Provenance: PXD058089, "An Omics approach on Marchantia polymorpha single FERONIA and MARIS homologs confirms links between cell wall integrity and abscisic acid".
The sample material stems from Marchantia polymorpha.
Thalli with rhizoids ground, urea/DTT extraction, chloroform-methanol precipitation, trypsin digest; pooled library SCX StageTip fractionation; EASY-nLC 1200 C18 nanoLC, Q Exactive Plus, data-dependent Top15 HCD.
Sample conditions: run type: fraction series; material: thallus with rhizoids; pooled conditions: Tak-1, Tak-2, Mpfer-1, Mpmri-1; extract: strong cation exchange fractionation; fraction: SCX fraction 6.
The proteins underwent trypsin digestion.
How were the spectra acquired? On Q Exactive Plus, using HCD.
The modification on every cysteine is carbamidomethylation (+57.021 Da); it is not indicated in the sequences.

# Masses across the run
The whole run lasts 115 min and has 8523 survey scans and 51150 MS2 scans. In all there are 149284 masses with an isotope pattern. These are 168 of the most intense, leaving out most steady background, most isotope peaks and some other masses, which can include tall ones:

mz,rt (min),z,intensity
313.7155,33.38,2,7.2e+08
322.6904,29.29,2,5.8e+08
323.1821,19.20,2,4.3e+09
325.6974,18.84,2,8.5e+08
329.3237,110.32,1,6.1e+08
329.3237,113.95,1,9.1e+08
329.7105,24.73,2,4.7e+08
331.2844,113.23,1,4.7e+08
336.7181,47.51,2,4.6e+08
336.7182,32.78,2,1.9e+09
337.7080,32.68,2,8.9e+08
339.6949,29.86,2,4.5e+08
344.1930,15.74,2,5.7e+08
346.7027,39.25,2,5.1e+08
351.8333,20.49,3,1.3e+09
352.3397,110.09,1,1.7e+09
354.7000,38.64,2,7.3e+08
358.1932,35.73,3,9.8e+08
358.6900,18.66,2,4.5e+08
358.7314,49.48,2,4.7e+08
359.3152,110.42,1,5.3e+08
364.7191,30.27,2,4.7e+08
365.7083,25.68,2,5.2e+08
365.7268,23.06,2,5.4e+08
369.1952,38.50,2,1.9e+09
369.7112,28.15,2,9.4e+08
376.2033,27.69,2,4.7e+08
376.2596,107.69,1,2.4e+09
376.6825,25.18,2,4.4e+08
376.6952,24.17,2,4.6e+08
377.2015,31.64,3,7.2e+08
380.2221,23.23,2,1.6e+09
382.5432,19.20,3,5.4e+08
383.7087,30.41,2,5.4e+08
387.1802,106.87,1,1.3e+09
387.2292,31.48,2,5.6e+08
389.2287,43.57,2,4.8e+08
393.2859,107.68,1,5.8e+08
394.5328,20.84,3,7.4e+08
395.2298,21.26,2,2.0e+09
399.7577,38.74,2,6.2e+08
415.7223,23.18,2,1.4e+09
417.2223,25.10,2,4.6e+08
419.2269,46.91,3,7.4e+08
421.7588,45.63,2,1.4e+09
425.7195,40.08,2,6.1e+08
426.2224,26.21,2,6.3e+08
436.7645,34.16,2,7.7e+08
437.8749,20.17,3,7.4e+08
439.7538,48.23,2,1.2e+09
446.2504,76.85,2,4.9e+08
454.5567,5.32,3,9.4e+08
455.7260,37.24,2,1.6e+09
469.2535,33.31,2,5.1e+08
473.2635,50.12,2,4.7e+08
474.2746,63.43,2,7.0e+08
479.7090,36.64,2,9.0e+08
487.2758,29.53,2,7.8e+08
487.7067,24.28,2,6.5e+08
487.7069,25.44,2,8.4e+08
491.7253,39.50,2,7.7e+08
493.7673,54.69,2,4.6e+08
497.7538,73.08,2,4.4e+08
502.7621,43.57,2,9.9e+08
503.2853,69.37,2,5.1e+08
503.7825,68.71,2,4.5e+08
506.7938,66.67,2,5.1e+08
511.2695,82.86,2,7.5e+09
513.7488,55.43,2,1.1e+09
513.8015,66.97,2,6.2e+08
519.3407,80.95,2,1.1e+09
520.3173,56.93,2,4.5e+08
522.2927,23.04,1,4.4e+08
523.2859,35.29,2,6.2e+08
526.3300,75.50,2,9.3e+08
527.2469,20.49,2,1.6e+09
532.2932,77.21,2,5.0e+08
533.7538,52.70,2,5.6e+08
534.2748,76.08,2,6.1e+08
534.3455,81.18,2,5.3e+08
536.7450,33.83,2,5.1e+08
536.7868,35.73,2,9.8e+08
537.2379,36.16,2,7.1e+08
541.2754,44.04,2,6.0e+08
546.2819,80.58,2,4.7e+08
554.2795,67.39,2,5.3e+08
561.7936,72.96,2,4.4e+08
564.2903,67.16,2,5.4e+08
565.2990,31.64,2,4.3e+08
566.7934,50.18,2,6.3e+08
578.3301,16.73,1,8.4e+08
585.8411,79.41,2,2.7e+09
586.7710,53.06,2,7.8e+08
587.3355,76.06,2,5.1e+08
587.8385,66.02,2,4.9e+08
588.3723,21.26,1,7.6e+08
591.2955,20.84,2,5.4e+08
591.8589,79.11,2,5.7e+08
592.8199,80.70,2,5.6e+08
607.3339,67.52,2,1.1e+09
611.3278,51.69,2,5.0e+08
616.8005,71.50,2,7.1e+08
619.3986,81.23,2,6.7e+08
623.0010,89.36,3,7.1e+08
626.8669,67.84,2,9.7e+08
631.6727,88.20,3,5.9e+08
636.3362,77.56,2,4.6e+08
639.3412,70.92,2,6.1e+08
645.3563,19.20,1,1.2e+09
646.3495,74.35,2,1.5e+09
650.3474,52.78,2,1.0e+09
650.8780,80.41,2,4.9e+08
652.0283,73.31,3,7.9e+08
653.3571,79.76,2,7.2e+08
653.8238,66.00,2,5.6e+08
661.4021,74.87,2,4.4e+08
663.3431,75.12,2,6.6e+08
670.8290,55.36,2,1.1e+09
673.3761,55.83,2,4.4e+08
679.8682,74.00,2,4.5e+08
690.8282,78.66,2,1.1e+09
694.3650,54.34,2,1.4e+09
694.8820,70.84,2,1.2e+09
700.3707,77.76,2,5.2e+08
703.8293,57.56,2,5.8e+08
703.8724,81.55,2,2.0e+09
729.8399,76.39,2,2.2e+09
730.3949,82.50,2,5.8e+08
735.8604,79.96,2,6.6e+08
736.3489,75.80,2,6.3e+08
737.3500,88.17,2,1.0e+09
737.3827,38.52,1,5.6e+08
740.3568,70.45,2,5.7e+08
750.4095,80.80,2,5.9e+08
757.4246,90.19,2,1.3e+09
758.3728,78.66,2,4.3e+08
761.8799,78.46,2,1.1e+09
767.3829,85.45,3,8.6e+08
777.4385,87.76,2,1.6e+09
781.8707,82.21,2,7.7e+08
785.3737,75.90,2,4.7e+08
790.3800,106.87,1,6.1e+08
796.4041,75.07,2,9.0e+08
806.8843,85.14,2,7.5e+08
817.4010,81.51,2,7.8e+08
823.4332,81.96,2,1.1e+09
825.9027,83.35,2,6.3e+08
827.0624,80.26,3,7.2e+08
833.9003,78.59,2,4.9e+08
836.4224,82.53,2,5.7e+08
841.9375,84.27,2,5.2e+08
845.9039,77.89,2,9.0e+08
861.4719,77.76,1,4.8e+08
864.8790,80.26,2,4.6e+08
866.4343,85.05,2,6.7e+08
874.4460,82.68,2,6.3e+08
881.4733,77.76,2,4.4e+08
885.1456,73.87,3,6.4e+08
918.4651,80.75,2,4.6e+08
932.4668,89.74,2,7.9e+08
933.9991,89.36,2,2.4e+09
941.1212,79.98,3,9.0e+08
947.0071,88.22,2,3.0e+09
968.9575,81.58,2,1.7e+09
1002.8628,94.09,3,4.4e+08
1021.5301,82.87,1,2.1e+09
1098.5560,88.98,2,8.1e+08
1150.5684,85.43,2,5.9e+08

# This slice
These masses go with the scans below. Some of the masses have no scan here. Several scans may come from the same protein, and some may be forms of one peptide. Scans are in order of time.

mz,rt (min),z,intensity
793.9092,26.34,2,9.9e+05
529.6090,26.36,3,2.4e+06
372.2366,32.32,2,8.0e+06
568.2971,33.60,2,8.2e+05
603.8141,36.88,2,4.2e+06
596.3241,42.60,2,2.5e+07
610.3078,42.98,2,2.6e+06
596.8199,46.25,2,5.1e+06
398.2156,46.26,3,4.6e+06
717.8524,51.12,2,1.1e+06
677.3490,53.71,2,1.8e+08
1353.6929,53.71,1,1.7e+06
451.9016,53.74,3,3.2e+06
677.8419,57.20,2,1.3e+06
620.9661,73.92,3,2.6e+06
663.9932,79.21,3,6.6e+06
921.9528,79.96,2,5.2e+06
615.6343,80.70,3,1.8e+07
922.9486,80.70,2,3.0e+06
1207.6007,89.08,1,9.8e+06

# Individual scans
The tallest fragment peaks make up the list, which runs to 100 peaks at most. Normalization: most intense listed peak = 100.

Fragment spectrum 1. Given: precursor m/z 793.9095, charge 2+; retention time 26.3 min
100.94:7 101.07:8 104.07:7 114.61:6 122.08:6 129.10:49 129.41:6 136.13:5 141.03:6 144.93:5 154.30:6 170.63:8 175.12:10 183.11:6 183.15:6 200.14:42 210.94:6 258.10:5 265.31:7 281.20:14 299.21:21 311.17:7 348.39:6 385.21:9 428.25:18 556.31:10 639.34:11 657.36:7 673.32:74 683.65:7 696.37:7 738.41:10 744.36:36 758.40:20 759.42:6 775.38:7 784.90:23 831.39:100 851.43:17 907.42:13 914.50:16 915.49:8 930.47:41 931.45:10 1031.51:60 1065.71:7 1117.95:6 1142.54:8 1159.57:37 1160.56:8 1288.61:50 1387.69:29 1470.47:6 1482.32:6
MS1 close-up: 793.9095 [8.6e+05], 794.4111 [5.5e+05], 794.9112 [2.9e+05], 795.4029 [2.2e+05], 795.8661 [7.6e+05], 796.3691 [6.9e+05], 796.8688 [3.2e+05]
Match: AKVEQTVSAPAENSR
How sure: firm
Protein: CP-type G domain-containing protein (AXG93_4697s1010, A0A176VR49)
Fragment ions: 101.07 -> imm Q; 175.12 -> y1; 183.11 -> b2-NH3; 200.14 -> b2; 281.20 -> b3-H2O; 299.21 -> b3; 428.25 -> b4; 556.31 -> b5; 639.34 -> b6-H2O; 657.36 -> b6; 673.32 -> y6; 738.41 -> b7-H2O; 744.36 -> y7; 758.40 -> y14++; 784.90 -> parent-H2O++; 831.39 -> y8; 914.50 -> b9; 930.47 -> y9; 1031.51 -> y10; 1142.54 -> y11-NH3; 1159.57 -> y11; 1288.61 -> y12; 1387.69 -> y13

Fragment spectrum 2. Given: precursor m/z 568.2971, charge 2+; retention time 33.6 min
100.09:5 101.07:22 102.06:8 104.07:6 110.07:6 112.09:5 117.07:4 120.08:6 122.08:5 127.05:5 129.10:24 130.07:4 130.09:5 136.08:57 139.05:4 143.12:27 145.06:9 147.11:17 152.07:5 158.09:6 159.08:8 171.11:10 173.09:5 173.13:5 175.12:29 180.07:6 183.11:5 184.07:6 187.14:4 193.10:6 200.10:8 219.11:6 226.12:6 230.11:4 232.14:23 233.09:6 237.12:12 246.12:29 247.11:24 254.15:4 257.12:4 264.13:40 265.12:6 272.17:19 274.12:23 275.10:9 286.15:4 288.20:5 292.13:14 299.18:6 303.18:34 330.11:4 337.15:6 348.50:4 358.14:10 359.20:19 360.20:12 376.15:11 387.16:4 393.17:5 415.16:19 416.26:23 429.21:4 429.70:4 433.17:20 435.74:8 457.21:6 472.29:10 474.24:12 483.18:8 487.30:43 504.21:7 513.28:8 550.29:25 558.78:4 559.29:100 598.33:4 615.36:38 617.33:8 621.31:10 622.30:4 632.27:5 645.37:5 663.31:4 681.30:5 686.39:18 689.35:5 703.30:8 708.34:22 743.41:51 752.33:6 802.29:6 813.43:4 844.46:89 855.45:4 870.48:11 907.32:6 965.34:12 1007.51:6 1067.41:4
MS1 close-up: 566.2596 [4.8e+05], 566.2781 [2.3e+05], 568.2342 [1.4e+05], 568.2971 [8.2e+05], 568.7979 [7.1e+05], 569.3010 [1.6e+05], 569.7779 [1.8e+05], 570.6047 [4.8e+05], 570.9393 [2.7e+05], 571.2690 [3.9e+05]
Match: QYTGAQAIAGR
How sure: firm
Protein: Small ribosomal subunit protein uS2 (AXG93_4751s1100, A0A176VH07)
Fragment ions: 101.07 -> a1; 112.09 -> imm R-NH3; 136.08 -> imm Y; 158.09 -> y1-NH3; 159.08 -> internal TG; 175.12 -> y1; 200.10 -> internal AQ; 230.11 -> internal TGA; 232.14 -> y2; 237.12 -> internal YT-CO; 247.11 -> internal YT-H2O; 257.12 -> internal GAQ; 264.13 -> a2; 265.12 -> internal YT; 274.12 -> b2-H2O; 275.10 -> b2-NH3; 286.15 -> y3-NH3; 292.13 -> b2; 303.18 -> y3; 376.15 -> b3-NH3; 393.17 -> b3; 416.26 -> y4; 433.17 -> b4-NH3; 487.30 -> y5; 504.21 -> b5-NH3; 559.29 -> parent-H2O++; 598.33 -> y6-NH3; 615.36 -> y6; 632.27 -> b6-NH3; 686.39 -> y7; 703.30 -> b7-NH3; 743.41 -> y8; 844.46 -> y9

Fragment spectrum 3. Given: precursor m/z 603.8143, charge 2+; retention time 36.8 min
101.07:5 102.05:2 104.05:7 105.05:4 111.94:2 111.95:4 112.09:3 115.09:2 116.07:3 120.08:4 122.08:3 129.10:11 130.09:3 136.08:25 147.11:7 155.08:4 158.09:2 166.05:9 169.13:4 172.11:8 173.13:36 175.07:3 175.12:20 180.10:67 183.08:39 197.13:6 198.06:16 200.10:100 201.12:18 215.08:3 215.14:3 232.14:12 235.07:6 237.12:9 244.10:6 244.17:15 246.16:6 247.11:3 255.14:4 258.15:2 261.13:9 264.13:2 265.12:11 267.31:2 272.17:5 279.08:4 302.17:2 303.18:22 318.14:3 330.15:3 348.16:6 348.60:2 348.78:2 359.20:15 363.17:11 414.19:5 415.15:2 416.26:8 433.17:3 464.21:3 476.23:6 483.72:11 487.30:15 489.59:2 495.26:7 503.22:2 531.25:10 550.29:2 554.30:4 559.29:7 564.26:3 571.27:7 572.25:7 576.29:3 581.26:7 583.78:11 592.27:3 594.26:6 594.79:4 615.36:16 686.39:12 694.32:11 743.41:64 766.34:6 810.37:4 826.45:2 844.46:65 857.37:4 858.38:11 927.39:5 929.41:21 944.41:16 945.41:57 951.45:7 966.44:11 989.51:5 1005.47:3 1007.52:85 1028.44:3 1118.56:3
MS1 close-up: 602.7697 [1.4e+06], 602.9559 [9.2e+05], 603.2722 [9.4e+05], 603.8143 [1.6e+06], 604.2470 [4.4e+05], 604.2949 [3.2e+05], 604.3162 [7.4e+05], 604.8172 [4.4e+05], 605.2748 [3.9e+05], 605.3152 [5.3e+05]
Against scan 2, the neutral mass is about 71.03 Da heavier. The peaks in common include scan 2's y2, y3, y4, y5, y6, y7, y8 and y9. Moved by the same mass: scan 2's b2 to 363.17 (b3 here), b3 to 464.21 (b4 here).
Match: AQYTGAQAIAGR
How sure: firm
Protein: Small ribosomal subunit protein uS2 (AXG93_4751s1100, A0A176VH07)
Fragment ions: 101.07 -> imm Q; 112.09 -> imm R-NH3; 136.08 -> imm Y; 158.09 -> y1-NH3; 172.11 -> a2; 175.12 -> y1; 183.08 -> b2-NH3; 200.10 -> b2; 232.14 -> y2; 237.12 -> internal YT-CO; 247.11 -> internal YT-H2O; 265.12 -> internal YT; 303.18 -> y3; 363.17 -> b3; 416.26 -> y4; 464.21 -> b4; 487.30 -> y5; 495.26 -> y10-H2O++; 503.22 -> b5-H2O; 559.29 -> y11-H2O++; 592.27 -> b6; 615.36 -> y6; 686.39 -> y7; 743.41 -> y8; 826.45 -> y9-H2O; 844.46 -> y9; 989.51 -> y10-H2O; 1007.52 -> y10; 1118.56 -> y11-NH3

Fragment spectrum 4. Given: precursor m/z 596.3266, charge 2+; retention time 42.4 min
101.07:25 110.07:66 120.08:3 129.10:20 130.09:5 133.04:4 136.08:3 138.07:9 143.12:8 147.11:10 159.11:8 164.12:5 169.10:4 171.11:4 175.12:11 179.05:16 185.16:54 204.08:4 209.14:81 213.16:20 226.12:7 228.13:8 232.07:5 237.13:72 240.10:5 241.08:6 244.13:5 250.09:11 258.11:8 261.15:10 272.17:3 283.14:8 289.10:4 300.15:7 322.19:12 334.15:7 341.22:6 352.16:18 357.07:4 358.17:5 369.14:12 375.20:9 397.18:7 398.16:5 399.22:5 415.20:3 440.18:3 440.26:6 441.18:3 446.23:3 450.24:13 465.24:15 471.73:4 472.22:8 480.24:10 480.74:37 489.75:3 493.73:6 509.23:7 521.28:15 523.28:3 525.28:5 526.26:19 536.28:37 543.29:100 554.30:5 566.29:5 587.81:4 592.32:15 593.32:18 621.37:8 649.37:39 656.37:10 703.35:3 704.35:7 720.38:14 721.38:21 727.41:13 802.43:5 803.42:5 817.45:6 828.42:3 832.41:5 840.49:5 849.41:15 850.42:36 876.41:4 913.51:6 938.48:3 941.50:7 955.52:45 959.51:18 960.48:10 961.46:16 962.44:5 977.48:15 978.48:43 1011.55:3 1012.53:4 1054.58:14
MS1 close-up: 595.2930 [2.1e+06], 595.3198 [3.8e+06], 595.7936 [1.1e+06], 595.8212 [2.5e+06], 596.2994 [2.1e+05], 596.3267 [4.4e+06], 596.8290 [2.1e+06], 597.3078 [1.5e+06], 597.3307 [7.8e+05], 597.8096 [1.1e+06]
Match: HVDIAIPANNK
How sure: firm
Protein: Small ribosomal subunit protein uS2 (AXG93_4751s1100, A0A176VH07)
Fragment ions: 110.07 -> imm H; 129.10 -> y1-H2O; 130.09 -> y1-NH3; 147.11 -> y1; 169.10 -> internal PA; 209.14 -> a2; 237.13 -> b2; 244.13 -> y2-NH3; 261.15 -> y2; 283.14 -> internal PAN; 300.15 -> internal DIA; 334.15 -> b3-H2O; 352.16 -> b3; 358.17 -> y3-NH3; 375.20 -> y3; 397.18 -> internal PANN; 399.22 -> internal VDIA; 446.23 -> y4; 465.24 -> b4; 526.26 -> y5-NH3; 536.28 -> b5; 543.29 -> y5; 621.37 -> a6; 649.37 -> b6; 656.37 -> y6; 727.41 -> y7; 817.45 -> b8; 840.49 -> y8; 938.48 -> y9-NH3; 955.52 -> y9; 1054.58 -> y10

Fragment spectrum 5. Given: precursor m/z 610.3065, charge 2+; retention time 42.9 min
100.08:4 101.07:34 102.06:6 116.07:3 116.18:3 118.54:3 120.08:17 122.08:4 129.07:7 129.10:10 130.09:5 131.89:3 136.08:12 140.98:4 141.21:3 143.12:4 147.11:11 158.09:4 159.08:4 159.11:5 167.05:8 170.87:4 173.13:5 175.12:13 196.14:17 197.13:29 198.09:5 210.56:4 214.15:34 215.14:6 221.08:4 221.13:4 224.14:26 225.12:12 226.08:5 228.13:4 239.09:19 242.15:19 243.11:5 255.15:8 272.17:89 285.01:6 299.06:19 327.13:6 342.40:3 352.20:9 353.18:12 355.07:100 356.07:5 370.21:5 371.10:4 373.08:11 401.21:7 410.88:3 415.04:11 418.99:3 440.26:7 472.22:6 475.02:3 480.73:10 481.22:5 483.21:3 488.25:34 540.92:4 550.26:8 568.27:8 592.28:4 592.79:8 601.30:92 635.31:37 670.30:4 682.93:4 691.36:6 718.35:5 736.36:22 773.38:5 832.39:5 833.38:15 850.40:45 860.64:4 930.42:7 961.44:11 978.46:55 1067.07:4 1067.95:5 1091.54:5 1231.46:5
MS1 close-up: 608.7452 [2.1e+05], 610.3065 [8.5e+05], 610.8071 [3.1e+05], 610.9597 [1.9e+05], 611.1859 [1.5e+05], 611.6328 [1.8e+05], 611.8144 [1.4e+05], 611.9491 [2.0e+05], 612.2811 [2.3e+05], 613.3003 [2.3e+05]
Match: QLQNTFSEPR
How sure: firm
Protein: Small ribosomal subunit protein uS2 (AXG93_4751s1100, A0A176VH07)
Fragment ions: 101.07 -> a1; 102.06 -> imm E; 120.08 -> imm F; 158.09 -> y1-NH3; 175.12 -> y1; 214.15 -> a2; 224.14 -> b2-H2O; 225.12 -> b2-NH3; 242.15 -> b2; 243.11 -> internal QN; 255.15 -> y2-NH3; 272.17 -> y2; 352.20 -> b3-H2O; 353.18 -> b3-NH3; 370.21 -> b3; 401.21 -> y3; 480.73 -> y8-H2O++; 481.22 -> y8-NH3++; 488.25 -> y4; 568.27 -> b5-NH3; 601.30 -> parent-H2O++; 635.31 -> y5; 718.35 -> y6-H2O; 736.36 -> y6; 832.39 -> y7-H2O; 833.38 -> y7-NH3; 850.40 -> y7; 930.42 -> b8-H2O; 961.44 -> y8-NH3; 978.46 -> y8; 1091.54 -> y9

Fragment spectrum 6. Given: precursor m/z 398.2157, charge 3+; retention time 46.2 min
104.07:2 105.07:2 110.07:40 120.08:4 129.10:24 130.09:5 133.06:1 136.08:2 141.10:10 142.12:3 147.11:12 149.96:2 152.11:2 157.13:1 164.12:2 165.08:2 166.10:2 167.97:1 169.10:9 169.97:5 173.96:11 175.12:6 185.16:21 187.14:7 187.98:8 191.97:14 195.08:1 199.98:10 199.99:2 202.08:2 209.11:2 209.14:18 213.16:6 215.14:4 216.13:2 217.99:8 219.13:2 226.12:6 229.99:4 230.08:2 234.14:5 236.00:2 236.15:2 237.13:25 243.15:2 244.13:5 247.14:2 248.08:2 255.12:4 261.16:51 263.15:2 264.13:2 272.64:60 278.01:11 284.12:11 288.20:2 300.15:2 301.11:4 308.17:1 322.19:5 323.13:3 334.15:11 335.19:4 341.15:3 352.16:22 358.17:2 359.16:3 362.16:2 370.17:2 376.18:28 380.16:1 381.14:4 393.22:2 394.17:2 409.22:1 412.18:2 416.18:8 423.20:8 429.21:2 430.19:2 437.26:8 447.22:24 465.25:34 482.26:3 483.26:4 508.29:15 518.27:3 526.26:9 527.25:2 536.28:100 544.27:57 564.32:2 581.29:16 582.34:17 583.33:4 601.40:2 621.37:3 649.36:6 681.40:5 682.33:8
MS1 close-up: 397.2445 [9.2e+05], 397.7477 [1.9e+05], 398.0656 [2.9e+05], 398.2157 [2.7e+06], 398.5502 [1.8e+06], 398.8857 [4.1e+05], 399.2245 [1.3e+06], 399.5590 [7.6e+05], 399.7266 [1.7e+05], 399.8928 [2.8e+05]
Against scan 4, the neutral mass is about 0.99 Da heavier. Recurring here: scan 4's b2, b3, b4, b5, b6, y1 and y2. Moved by the same mass: scan 4's y3 to 376.18, y4 to 447.22, y5 to 544.27.
Match: HVDIAIPAN[+0.9840]NK
How sure: firm
Protein: Small ribosomal subunit protein uS2 (AXG93_4751s1100, A0A176VH07)
Fragment ions: 110.07 -> imm H; 129.10 -> y1-H2O; 130.09 -> y1-NH3; 141.10 -> internal PA-CO; 147.11 -> y1; 169.10 -> internal PA; 202.08 -> internal N[+0.9840]N-CO; 209.14 -> a2; 230.08 -> internal N[+0.9840]N; 237.13 -> b2; 243.15 -> y2-H2O; 244.13 -> y2-NH3; 261.16 -> y2; 264.13 -> y5-NH3++; 272.64 -> y5++; 284.12 -> internal PAN[+0.9840]; 300.15 -> internal DIA; 301.11 -> internal AN[+0.9840]N; 334.15 -> b3-H2O; 352.16 -> b3; 358.17 -> y3-H2O; 359.16 -> y3-NH3; 376.18 -> y3; 429.21 -> y4-H2O; 430.19 -> y4-NH3; 447.22 -> y4; 465.25 -> b4; 508.29 -> a5; 518.27 -> b5-H2O; 527.25 -> y5-NH3; 536.28 -> b5; 544.27 -> y5; 621.37 -> a6; 649.36 -> b6

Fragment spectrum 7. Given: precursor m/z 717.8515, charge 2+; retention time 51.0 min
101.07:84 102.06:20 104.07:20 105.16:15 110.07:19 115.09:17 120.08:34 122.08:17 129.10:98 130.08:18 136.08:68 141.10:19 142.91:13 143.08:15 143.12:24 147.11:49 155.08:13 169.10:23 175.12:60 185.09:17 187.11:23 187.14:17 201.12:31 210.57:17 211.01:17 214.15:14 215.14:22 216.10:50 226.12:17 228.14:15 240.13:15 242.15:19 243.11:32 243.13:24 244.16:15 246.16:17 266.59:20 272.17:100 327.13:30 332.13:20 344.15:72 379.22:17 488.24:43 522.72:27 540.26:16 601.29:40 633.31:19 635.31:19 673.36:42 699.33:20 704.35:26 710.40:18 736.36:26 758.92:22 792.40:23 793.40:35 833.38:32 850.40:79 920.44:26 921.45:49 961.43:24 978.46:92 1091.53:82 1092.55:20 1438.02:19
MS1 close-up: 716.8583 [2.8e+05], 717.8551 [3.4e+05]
Compared with scan 5, this peptide measures about 215.09 Da heavier. The peaks in common include that scan's y1, y2, y4, y5, y6, y7 and y8.
Match: TNQLQNTFSEPR
How sure: firm
Protein: Small ribosomal subunit protein uS2 (AXG93_4751s1100, A0A176VH07)
Fragment ions: 101.07 -> imm Q; 102.06 -> imm E; 120.08 -> imm F; 175.12 -> y1; 216.10 -> b2; 272.17 -> y2; 327.13 -> b3-NH3; 344.15 -> b3; 488.24 -> y4; 601.29 -> y10-H2O++; 635.31 -> y5; 736.36 -> y6; 833.38 -> y7-NH3; 850.40 -> y7; 961.43 -> y8-NH3; 978.46 -> y8

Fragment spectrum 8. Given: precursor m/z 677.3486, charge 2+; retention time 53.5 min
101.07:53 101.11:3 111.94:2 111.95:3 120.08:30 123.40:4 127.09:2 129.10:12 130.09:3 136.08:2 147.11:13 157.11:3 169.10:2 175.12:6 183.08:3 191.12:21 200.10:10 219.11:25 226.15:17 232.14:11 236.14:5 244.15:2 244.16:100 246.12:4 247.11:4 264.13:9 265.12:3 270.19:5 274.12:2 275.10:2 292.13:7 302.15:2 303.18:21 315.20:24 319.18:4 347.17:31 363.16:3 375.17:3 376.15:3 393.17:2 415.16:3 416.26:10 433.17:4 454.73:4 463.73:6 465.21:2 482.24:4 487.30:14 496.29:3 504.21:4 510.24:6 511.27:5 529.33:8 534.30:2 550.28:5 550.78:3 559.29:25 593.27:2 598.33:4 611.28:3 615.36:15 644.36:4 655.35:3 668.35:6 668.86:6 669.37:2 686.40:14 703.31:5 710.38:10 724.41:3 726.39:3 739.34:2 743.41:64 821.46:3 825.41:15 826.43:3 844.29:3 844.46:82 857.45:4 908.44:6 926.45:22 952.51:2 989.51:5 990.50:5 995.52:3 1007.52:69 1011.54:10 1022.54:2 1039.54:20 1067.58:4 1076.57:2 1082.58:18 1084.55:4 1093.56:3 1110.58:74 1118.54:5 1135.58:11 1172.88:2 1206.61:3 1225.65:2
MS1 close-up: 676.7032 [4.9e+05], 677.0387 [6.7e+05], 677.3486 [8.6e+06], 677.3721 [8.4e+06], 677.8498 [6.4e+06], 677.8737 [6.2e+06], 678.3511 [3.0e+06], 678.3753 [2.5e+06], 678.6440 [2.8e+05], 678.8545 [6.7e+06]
Against scan 3, this peptide measures about 147.07 Da heavier. Shared peaks include that scan's y3, y4, y5, y6, y7, y8, y9 and y10. Shifted by that mass: scan 3's b2 to 347.17 (b3 here), b3 to 510.24 (b4 here), b4 to 611.28 (b5 here), b6 to 739.34 (b7 here).
Match: FAQYTGAQAIAGR
How sure: firm
Protein: Small ribosomal subunit protein uS2 (AXG93_4751s1100, A0A176VH07)
Fragment ions: 101.07 -> imm Q; 120.08 -> imm F; 136.08 -> imm Y; 157.11 -> y1-H2O; 175.12 -> y1; 191.12 -> a2; 200.10 -> internal AQ; 219.11 -> b2; 232.14 -> y2; 247.11 -> internal YT-H2O; 264.13 -> internal QY-CO; 265.12 -> internal YT; 292.13 -> internal QY; 303.18 -> y3; 319.18 -> a3; 347.17 -> b3; 363.16 -> internal AQY; 375.17 -> internal QYT-H2O; 393.17 -> internal QYT; 416.26 -> y4; 482.24 -> a4; 487.30 -> y5; 510.24 -> b4; 559.29 -> y11-H2O++; 593.27 -> b5-H2O; 598.33 -> y6-NH3; 611.28 -> b5; 615.36 -> y6; 669.37 -> y7-NH3; 686.40 -> y7; 726.39 -> y8-NH3; 739.34 -> b7; 743.41 -> y8; 844.46 -> y9; 989.51 -> y10-H2O; 990.50 -> y10-NH3; 1007.52 -> y10; 1118.54 -> y11-NH3; 1135.58 -> y11; 1206.61 -> y12
Likely also present: RLPEVDDTIAPK (2+), giving 147.11 -> y1; 244.16 -> y2; 270.19 -> b2; 315.20 -> y3; 496.29 -> b4; 529.33 -> y5; 644.36 -> y6; 710.38 -> b6; 825.41 -> b7; 926.45 -> b8; 1039.54 -> b9; 1084.55 -> y10; 1110.58 -> b10

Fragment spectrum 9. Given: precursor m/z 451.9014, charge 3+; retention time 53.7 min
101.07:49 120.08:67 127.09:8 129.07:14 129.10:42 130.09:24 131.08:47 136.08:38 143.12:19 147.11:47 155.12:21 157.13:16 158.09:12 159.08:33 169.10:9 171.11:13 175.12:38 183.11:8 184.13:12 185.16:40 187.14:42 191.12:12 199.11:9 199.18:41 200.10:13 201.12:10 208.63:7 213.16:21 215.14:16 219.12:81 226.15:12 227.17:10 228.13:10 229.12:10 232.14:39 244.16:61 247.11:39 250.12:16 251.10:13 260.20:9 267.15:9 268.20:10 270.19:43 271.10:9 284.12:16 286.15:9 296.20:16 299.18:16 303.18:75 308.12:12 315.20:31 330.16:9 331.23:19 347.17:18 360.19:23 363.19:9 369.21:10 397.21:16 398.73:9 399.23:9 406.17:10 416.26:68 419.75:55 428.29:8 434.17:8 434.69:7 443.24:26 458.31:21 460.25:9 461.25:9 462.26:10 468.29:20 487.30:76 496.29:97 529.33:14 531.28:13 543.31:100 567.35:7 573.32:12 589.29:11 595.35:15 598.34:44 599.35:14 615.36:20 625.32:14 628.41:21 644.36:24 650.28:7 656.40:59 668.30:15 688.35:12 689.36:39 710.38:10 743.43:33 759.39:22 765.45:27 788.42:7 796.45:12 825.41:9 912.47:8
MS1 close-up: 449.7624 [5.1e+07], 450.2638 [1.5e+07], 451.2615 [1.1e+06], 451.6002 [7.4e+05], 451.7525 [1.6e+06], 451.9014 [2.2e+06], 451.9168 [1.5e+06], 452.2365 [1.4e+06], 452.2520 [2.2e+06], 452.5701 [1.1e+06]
Same neutral mass as scan 8, at another charge and at about the same time. Recurring here: that scan's b2, b3, y1, y2, y3, y4, y5 and y6.
Match: FAQYTGAQAIAGR
How sure: firm
Protein: Small ribosomal subunit protein uS2 (AXG93_4751s1100, A0A176VH07)
Fragment ions: 101.07 -> imm Q; 120.08 -> imm F; 136.08 -> imm Y; 158.09 -> y1-NH3; 175.12 -> y1; 191.12 -> a2; 208.63 -> y4++; 219.12 -> b2; 232.14 -> y2; 286.15 -> y3-NH3; 303.18 -> y3; 347.17 -> b3; 399.23 -> y4-NH3; 416.26 -> y4; 487.30 -> y5; 615.36 -> y6; 668.30 -> b6
Likely also present: RLPEVDDTIAPK (3+), giving 147.11 -> y1; 244.16 -> y2; 270.19 -> b2; 315.20 -> y3; 428.29 -> y4; 496.29 -> b4; 529.33 -> y5; 595.35 -> b5; 644.36 -> y6; 710.38 -> b6; 759.39 -> y7; 825.41 -> b7

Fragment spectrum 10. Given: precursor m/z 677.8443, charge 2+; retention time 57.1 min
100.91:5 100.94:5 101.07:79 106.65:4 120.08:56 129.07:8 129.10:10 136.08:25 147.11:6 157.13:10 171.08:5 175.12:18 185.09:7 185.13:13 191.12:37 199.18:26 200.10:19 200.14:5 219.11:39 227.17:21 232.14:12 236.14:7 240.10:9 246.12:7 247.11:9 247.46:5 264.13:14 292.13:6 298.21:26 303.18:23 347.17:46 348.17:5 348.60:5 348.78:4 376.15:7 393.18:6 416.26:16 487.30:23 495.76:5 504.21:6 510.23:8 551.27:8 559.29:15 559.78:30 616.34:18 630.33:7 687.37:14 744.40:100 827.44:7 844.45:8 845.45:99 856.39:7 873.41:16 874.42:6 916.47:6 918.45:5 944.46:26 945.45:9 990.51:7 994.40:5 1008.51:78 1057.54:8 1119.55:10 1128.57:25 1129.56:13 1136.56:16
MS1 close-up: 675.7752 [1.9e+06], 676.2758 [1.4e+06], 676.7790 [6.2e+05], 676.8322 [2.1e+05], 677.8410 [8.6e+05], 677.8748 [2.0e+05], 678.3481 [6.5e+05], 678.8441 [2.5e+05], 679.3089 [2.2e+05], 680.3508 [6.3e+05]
Against scan 8, this peptide measures about 0.99 Da heavier. Shared peaks include that scan's b2, b3, b4, y1, y2, y3, y4 and y5. Moved by the same mass: scan 8's y6 to 616.34, y7 to 687.37, y8 to 744.40, y9 to 845.45, y10 to 1008.51.
Match: FAQYTGAQ[+0.9840]AIAGR
How sure: firm
Protein: Small ribosomal subunit protein uS2 (AXG93_4751s1100, A0A176VH07)
Fragment ions: 101.07 -> imm Q; 120.08 -> imm F; 129.07 -> internal GA; 136.08 -> imm Y; 157.13 -> internal AI-CO; 175.12 -> y1; 185.13 -> internal AI; 191.12 -> a2; 200.10 -> internal AQ; 219.11 -> b2; 232.14 -> y2; 264.13 -> internal QY-CO; 292.13 -> internal QY; 303.18 -> y3; 347.17 -> b3; 416.26 -> y4; 487.30 -> y5; 495.76 -> y10-H2O++; 510.23 -> b4; 559.78 -> y11-H2O++; 616.34 -> y6; 687.37 -> y7; 744.40 -> y8; 827.44 -> y9-H2O; 845.45 -> y9; 990.51 -> y10-H2O; 1008.51 -> y10; 1119.55 -> y11-NH3; 1136.56 -> y11

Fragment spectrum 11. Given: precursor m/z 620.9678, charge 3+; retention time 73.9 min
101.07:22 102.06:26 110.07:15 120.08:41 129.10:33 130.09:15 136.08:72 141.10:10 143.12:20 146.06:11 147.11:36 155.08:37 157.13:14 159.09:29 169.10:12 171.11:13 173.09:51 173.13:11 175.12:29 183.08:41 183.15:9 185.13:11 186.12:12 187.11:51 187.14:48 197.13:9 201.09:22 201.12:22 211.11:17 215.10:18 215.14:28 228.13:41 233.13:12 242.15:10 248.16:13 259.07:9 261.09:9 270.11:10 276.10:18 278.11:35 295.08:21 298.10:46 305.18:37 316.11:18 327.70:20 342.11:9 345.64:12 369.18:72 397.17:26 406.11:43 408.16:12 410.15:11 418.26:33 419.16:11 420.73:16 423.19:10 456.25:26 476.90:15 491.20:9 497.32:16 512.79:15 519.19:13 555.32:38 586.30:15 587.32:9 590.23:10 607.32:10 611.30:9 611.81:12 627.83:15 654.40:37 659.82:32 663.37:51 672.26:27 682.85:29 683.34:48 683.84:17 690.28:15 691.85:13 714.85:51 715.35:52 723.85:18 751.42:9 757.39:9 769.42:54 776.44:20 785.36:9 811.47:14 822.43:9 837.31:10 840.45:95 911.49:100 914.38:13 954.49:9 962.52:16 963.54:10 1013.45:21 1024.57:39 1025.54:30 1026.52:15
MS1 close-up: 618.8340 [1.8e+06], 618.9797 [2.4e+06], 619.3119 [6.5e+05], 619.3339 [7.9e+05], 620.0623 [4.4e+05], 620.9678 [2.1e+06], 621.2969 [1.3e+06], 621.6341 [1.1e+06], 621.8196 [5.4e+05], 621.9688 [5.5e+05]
Match: EADVQM[+15.9949]M[+15.9949]LAADVHLGTK
How sure: firm
Protein: Small ribosomal subunit protein uS2 (AXG93_4751s1100, A0A176VH07)
Fragment ions: 101.07 -> imm Q; 102.06 -> a1; 110.07 -> imm H; 129.10 -> y1-H2O; 130.09 -> y1-NH3; 143.12 -> internal LG-CO; 147.11 -> y1; 157.13 -> internal LA-CO; 171.11 -> internal LG; 173.09 -> a2; 183.08 -> b2-H2O; 185.13 -> internal LA; 187.11 -> internal DV-CO; 201.09 -> b2; 201.12 -> y4-NH3++; 215.10 -> internal DV; 228.13 -> internal VQ; 248.16 -> y2; 276.10 -> internal QM[+15.9949]; 295.08 -> internal M[+15.9949]M[+15.9949]; 298.10 -> b3-H2O; 305.18 -> y3; 316.11 -> b3; 327.70 -> y6++; 397.17 -> b4-H2O; 408.16 -> internal M[+15.9949]M[+15.9949]L; 418.26 -> y4; 420.73 -> y8++; 423.19 -> internal ADVH; 456.25 -> y9++; 512.79 -> y10++; 555.32 -> y5; 586.30 -> y11++; 627.83 -> y12-CH4SO++; 654.40 -> y6; 659.82 -> y12++; 672.26 -> b6-H2O; 690.28 -> b6; 691.85 -> y13-CH4SO++; 714.85 -> y13-H2O++; 715.35 -> y13-NH3++; 723.85 -> y13++; 769.42 -> y7; 837.31 -> b7; 840.45 -> y8; 911.49 -> y9; 1024.57 -> y10

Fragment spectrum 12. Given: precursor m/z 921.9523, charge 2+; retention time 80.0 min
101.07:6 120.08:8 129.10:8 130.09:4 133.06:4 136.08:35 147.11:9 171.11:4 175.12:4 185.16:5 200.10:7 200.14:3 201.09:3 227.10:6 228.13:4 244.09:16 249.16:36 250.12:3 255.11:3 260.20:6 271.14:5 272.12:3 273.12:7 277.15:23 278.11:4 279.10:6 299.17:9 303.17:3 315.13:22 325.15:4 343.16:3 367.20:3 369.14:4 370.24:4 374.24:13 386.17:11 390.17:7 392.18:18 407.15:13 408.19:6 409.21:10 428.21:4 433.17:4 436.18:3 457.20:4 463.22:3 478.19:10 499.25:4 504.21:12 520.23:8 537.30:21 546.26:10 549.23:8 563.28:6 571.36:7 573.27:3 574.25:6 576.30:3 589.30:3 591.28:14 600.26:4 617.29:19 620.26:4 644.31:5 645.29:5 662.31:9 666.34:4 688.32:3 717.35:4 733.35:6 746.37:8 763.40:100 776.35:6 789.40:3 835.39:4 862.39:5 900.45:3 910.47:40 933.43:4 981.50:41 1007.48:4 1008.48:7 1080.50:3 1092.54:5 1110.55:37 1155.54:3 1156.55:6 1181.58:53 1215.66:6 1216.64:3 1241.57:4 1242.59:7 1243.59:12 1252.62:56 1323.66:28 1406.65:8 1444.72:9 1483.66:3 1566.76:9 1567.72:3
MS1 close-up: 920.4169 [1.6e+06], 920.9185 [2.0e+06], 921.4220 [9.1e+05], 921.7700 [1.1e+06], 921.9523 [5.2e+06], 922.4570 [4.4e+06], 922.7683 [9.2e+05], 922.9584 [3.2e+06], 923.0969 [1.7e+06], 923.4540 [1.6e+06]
Match: LYDQAAAEAFPEYNLK
How sure: firm
Protein: F-actin-capping protein subunit alpha (AXG93_4689s1380, A0A176WLY1)
Fragment ions: 101.07 -> imm Q; 120.08 -> imm F; 129.10 -> y1-H2O; 130.09 -> y1-NH3; 136.08 -> imm Y; 147.11 -> y1; 200.10 -> internal QA; 200.14 -> internal NL-CO; 201.09 -> internal AE; 227.10 -> internal PE; 228.13 -> internal NL; 244.09 -> internal DQ; 249.16 -> a2; 250.12 -> internal YN-CO; 260.20 -> y2; 271.14 -> internal QAA; 272.12 -> internal AAE; 277.15 -> b2; 278.11 -> internal YN; 279.10 -> internal YD; 315.13 -> internal DQA; 343.16 -> internal AAAE; 374.24 -> y3; 386.17 -> internal DQAA; 390.17 -> internal PEY; 392.18 -> b3; 407.15 -> internal YDQ; 478.19 -> internal YDQA; 504.21 -> internal PEYN; 537.30 -> y4; 563.28 -> a5; 573.27 -> b5-H2O; 574.25 -> b5-NH3; 591.28 -> b5; 617.29 -> internal PEYNL; 644.31 -> b6-H2O; 645.29 -> b6-NH3; 662.31 -> b6; 666.34 -> y5; 717.35 -> y13-H2O++; 733.35 -> b7; 746.37 -> y6-NH3; 763.40 -> y6; 862.39 -> b8; 910.47 -> y7; 933.43 -> b9; 981.50 -> y8; 1080.50 -> b10; 1092.54 -> y9-H2O; 1110.55 -> y9; 1181.58 -> y10; 1252.62 -> y11; 1323.66 -> y12

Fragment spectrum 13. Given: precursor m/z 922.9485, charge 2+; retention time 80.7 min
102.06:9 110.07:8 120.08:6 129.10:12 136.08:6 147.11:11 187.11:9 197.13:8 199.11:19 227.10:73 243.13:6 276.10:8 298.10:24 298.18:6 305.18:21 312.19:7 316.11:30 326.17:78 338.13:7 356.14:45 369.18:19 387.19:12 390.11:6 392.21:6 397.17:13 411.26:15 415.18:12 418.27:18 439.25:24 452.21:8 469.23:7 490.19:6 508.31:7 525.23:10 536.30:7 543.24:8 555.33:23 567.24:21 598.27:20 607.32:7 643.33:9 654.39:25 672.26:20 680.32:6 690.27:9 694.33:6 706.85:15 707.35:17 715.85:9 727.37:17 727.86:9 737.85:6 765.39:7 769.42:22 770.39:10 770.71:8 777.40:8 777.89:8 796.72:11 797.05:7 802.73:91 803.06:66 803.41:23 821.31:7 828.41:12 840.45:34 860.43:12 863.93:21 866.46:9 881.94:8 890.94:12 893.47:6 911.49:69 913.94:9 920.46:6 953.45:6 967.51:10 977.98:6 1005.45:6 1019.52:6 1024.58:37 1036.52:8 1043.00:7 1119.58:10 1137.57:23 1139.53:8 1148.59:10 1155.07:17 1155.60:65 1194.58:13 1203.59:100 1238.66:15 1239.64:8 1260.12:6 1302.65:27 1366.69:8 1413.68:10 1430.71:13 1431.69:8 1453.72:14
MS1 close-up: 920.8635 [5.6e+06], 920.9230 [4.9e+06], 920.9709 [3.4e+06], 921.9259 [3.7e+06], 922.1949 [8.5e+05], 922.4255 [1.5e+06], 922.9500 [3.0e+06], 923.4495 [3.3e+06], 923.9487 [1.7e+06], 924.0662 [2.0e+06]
Relative to scan 11, the neutral mass is about 16.00 Da lighter. Recurring here: scan 11's y3, y4, y5, y6, y7, y8, y9 and y10. Shifted by that mass, divided by the ion's charge: scan 11's b7 to 821.31, y13++ to 715.85.
Match: EADVQM[+15.9949]MLAADVHLGTK
How sure: firm
Protein: Small ribosomal subunit protein uS2 (AXG93_4751s1100, A0A176VH07)
Fragment ions: 102.06 -> a1; 110.07 -> imm H; 129.10 -> y1-H2O; 147.11 -> y1; 298.10 -> b3-H2O; 305.18 -> y3; 316.11 -> b3; 387.19 -> a4; 397.17 -> b4-H2O; 415.18 -> b4; 418.27 -> y4; 490.19 -> internal DVQM[+15.9949]; 525.23 -> b5-H2O; 543.24 -> b5; 555.33 -> y5; 643.33 -> y12-NH3++; 654.39 -> y6; 672.26 -> b6-H2O; 690.27 -> b6; 706.85 -> y13-H2O++; 707.35 -> y13-NH3++; 715.85 -> y13++; 765.39 -> y14++; 769.42 -> y7; 821.31 -> b7; 840.45 -> y8; 890.94 -> parent-CH4SO++; 893.47 -> y9-H2O; 911.49 -> y9; 913.94 -> parent-H2O++; 1005.45 -> b9; 1024.58 -> y10; 1238.66 -> y12-CH4SO; 1302.65 -> y12; 1413.68 -> y13-NH3; 1430.71 -> y13

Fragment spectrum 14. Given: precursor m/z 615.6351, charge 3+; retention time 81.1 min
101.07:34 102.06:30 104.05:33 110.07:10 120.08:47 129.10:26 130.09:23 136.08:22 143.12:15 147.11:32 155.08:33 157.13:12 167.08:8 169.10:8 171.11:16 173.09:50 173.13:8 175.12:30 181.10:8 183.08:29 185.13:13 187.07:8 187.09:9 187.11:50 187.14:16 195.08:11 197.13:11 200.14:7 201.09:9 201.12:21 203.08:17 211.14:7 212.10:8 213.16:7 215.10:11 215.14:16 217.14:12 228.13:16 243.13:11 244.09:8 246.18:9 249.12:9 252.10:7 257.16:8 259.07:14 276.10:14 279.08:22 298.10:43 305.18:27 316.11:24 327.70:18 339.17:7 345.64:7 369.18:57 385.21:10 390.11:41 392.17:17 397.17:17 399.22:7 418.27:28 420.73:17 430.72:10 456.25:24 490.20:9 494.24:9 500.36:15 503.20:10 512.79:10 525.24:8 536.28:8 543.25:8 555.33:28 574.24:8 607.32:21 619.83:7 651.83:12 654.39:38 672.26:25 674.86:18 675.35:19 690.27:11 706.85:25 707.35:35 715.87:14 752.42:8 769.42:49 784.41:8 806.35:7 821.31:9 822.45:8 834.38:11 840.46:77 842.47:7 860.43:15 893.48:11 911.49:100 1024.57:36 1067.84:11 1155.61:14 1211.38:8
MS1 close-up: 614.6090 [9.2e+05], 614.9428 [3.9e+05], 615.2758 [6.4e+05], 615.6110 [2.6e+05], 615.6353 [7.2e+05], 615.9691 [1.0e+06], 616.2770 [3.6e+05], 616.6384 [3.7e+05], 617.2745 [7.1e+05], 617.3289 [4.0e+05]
The same neutral mass as scan 13, at another charge and at about the same time. Recurring here: that scan's y4, y5, y6, y7, y8, y9, y10 and y13++.
Match: EADVQM[+15.9949]MLAADVHLGTK
How sure: firm
Protein: Small ribosomal subunit protein uS2 (AXG93_4751s1100, A0A176VH07)
Fragment ions: 101.07 -> imm Q; 102.06 -> a1; 104.05 -> imm M; 110.07 -> imm H; 129.10 -> y1-H2O; 130.09 -> y1-NH3; 143.12 -> internal LG-CO; 147.11 -> y1; 157.13 -> internal LA-CO; 171.11 -> internal LG; 173.09 -> a2; 183.08 -> b2-H2O; 185.13 -> internal LA; 187.07 -> internal AD; 187.11 -> internal DV-CO; 200.14 -> internal VQ-CO; 201.09 -> b2; 201.12 -> y4-NH3++; 215.10 -> internal DV; 228.13 -> internal VQ; 276.10 -> internal QM[+15.9949]; 279.08 -> internal M[+15.9949]M; 298.10 -> b3-H2O; 305.18 -> y3; 316.11 -> b3; 327.70 -> y6++; 385.21 -> y7++; 397.17 -> b4-H2O; 418.27 -> y4; 420.73 -> y8++; 456.25 -> y9++; 490.20 -> internal DVQM[+15.9949]; 512.79 -> y10++; 525.24 -> b5-H2O; 543.25 -> b5; 555.33 -> y5; 619.83 -> y12-CH4SO++; 651.83 -> y12++; 654.39 -> y6; 672.26 -> b6-H2O; 690.27 -> b6; 706.85 -> y13-H2O++; 707.35 -> y13-NH3++; 715.87 -> y13++; 769.42 -> y7; 821.31 -> b7; 822.45 -> y8-H2O; 840.46 -> y8; 893.48 -> y9-H2O; 911.49 -> y9; 1024.57 -> y10; 1155.61 -> y11

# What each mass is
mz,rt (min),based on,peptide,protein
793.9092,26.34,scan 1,AKVEQTVSAPAENSR,CP-type G domain-containing protein (A0A176VR49)
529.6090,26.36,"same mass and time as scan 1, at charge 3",AKVEQTVSAPAENSR,CP-type G domain-containing protein (A0A176VR49)
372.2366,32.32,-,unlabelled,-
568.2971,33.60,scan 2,QYTGAQAIAGR,Small ribosomal subunit protein uS2 (A0A176VH07)
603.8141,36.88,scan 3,AQYTGAQAIAGR,Small ribosomal subunit protein uS2 (A0A176VH07)
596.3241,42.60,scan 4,HVDIAIPANNK,Small ribosomal subunit protein uS2 (A0A176VH07)
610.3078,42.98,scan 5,QLQNTFSEPR,Small ribosomal subunit protein uS2 (A0A176VH07)
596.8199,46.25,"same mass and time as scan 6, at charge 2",HVDIAIPAN[+0.9840]NK,Small ribosomal subunit protein uS2 (A0A176VH07)
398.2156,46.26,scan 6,HVDIAIPAN[+0.9840]NK,Small ribosomal subunit protein uS2 (A0A176VH07)
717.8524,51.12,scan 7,TNQLQNTFSEPR,Small ribosomal subunit protein uS2 (A0A176VH07)
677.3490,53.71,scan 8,FAQYTGAQAIAGR,Small ribosomal subunit protein uS2 (A0A176VH07)
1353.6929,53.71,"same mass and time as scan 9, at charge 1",FAQYTGAQAIAGR,Small ribosomal subunit protein uS2 (A0A176VH07)
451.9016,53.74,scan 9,FAQYTGAQAIAGR,Small ribosomal subunit protein uS2 (A0A176VH07)
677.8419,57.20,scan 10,FAQYTGAQ[+0.9840]AIAGR,Small ribosomal subunit protein uS2 (A0A176VH07)
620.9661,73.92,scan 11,EADVQM[+15.9949]M[+15.9949]LAADVHLGTK,Small ribosomal subunit protein uS2 (A0A176VH07)
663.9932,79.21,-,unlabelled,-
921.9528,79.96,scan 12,LYDQAAAEAFPEYNLK,F-actin-capping protein subunit alpha (A0A176WLY1)
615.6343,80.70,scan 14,EADVQM[+15.9949]MLAADVHLGTK,Small ribosomal subunit protein uS2 (A0A176VH07)
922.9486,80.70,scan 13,EADVQM[+15.9949]MLAADVHLGTK,Small ribosomal subunit protein uS2 (A0A176VH07)
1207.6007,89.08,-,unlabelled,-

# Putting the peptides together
- Scans 2, 3, 4, 5, 6, 7, 8, 9, 10, 11, 13 and 14: 7 peptides of Small ribosomal subunit protein uS2 (AXG93_4751s1100, A0A176VH07). These scans cover residues 7-23, 85-97, 104-115 and 151-161 of its 308 residues.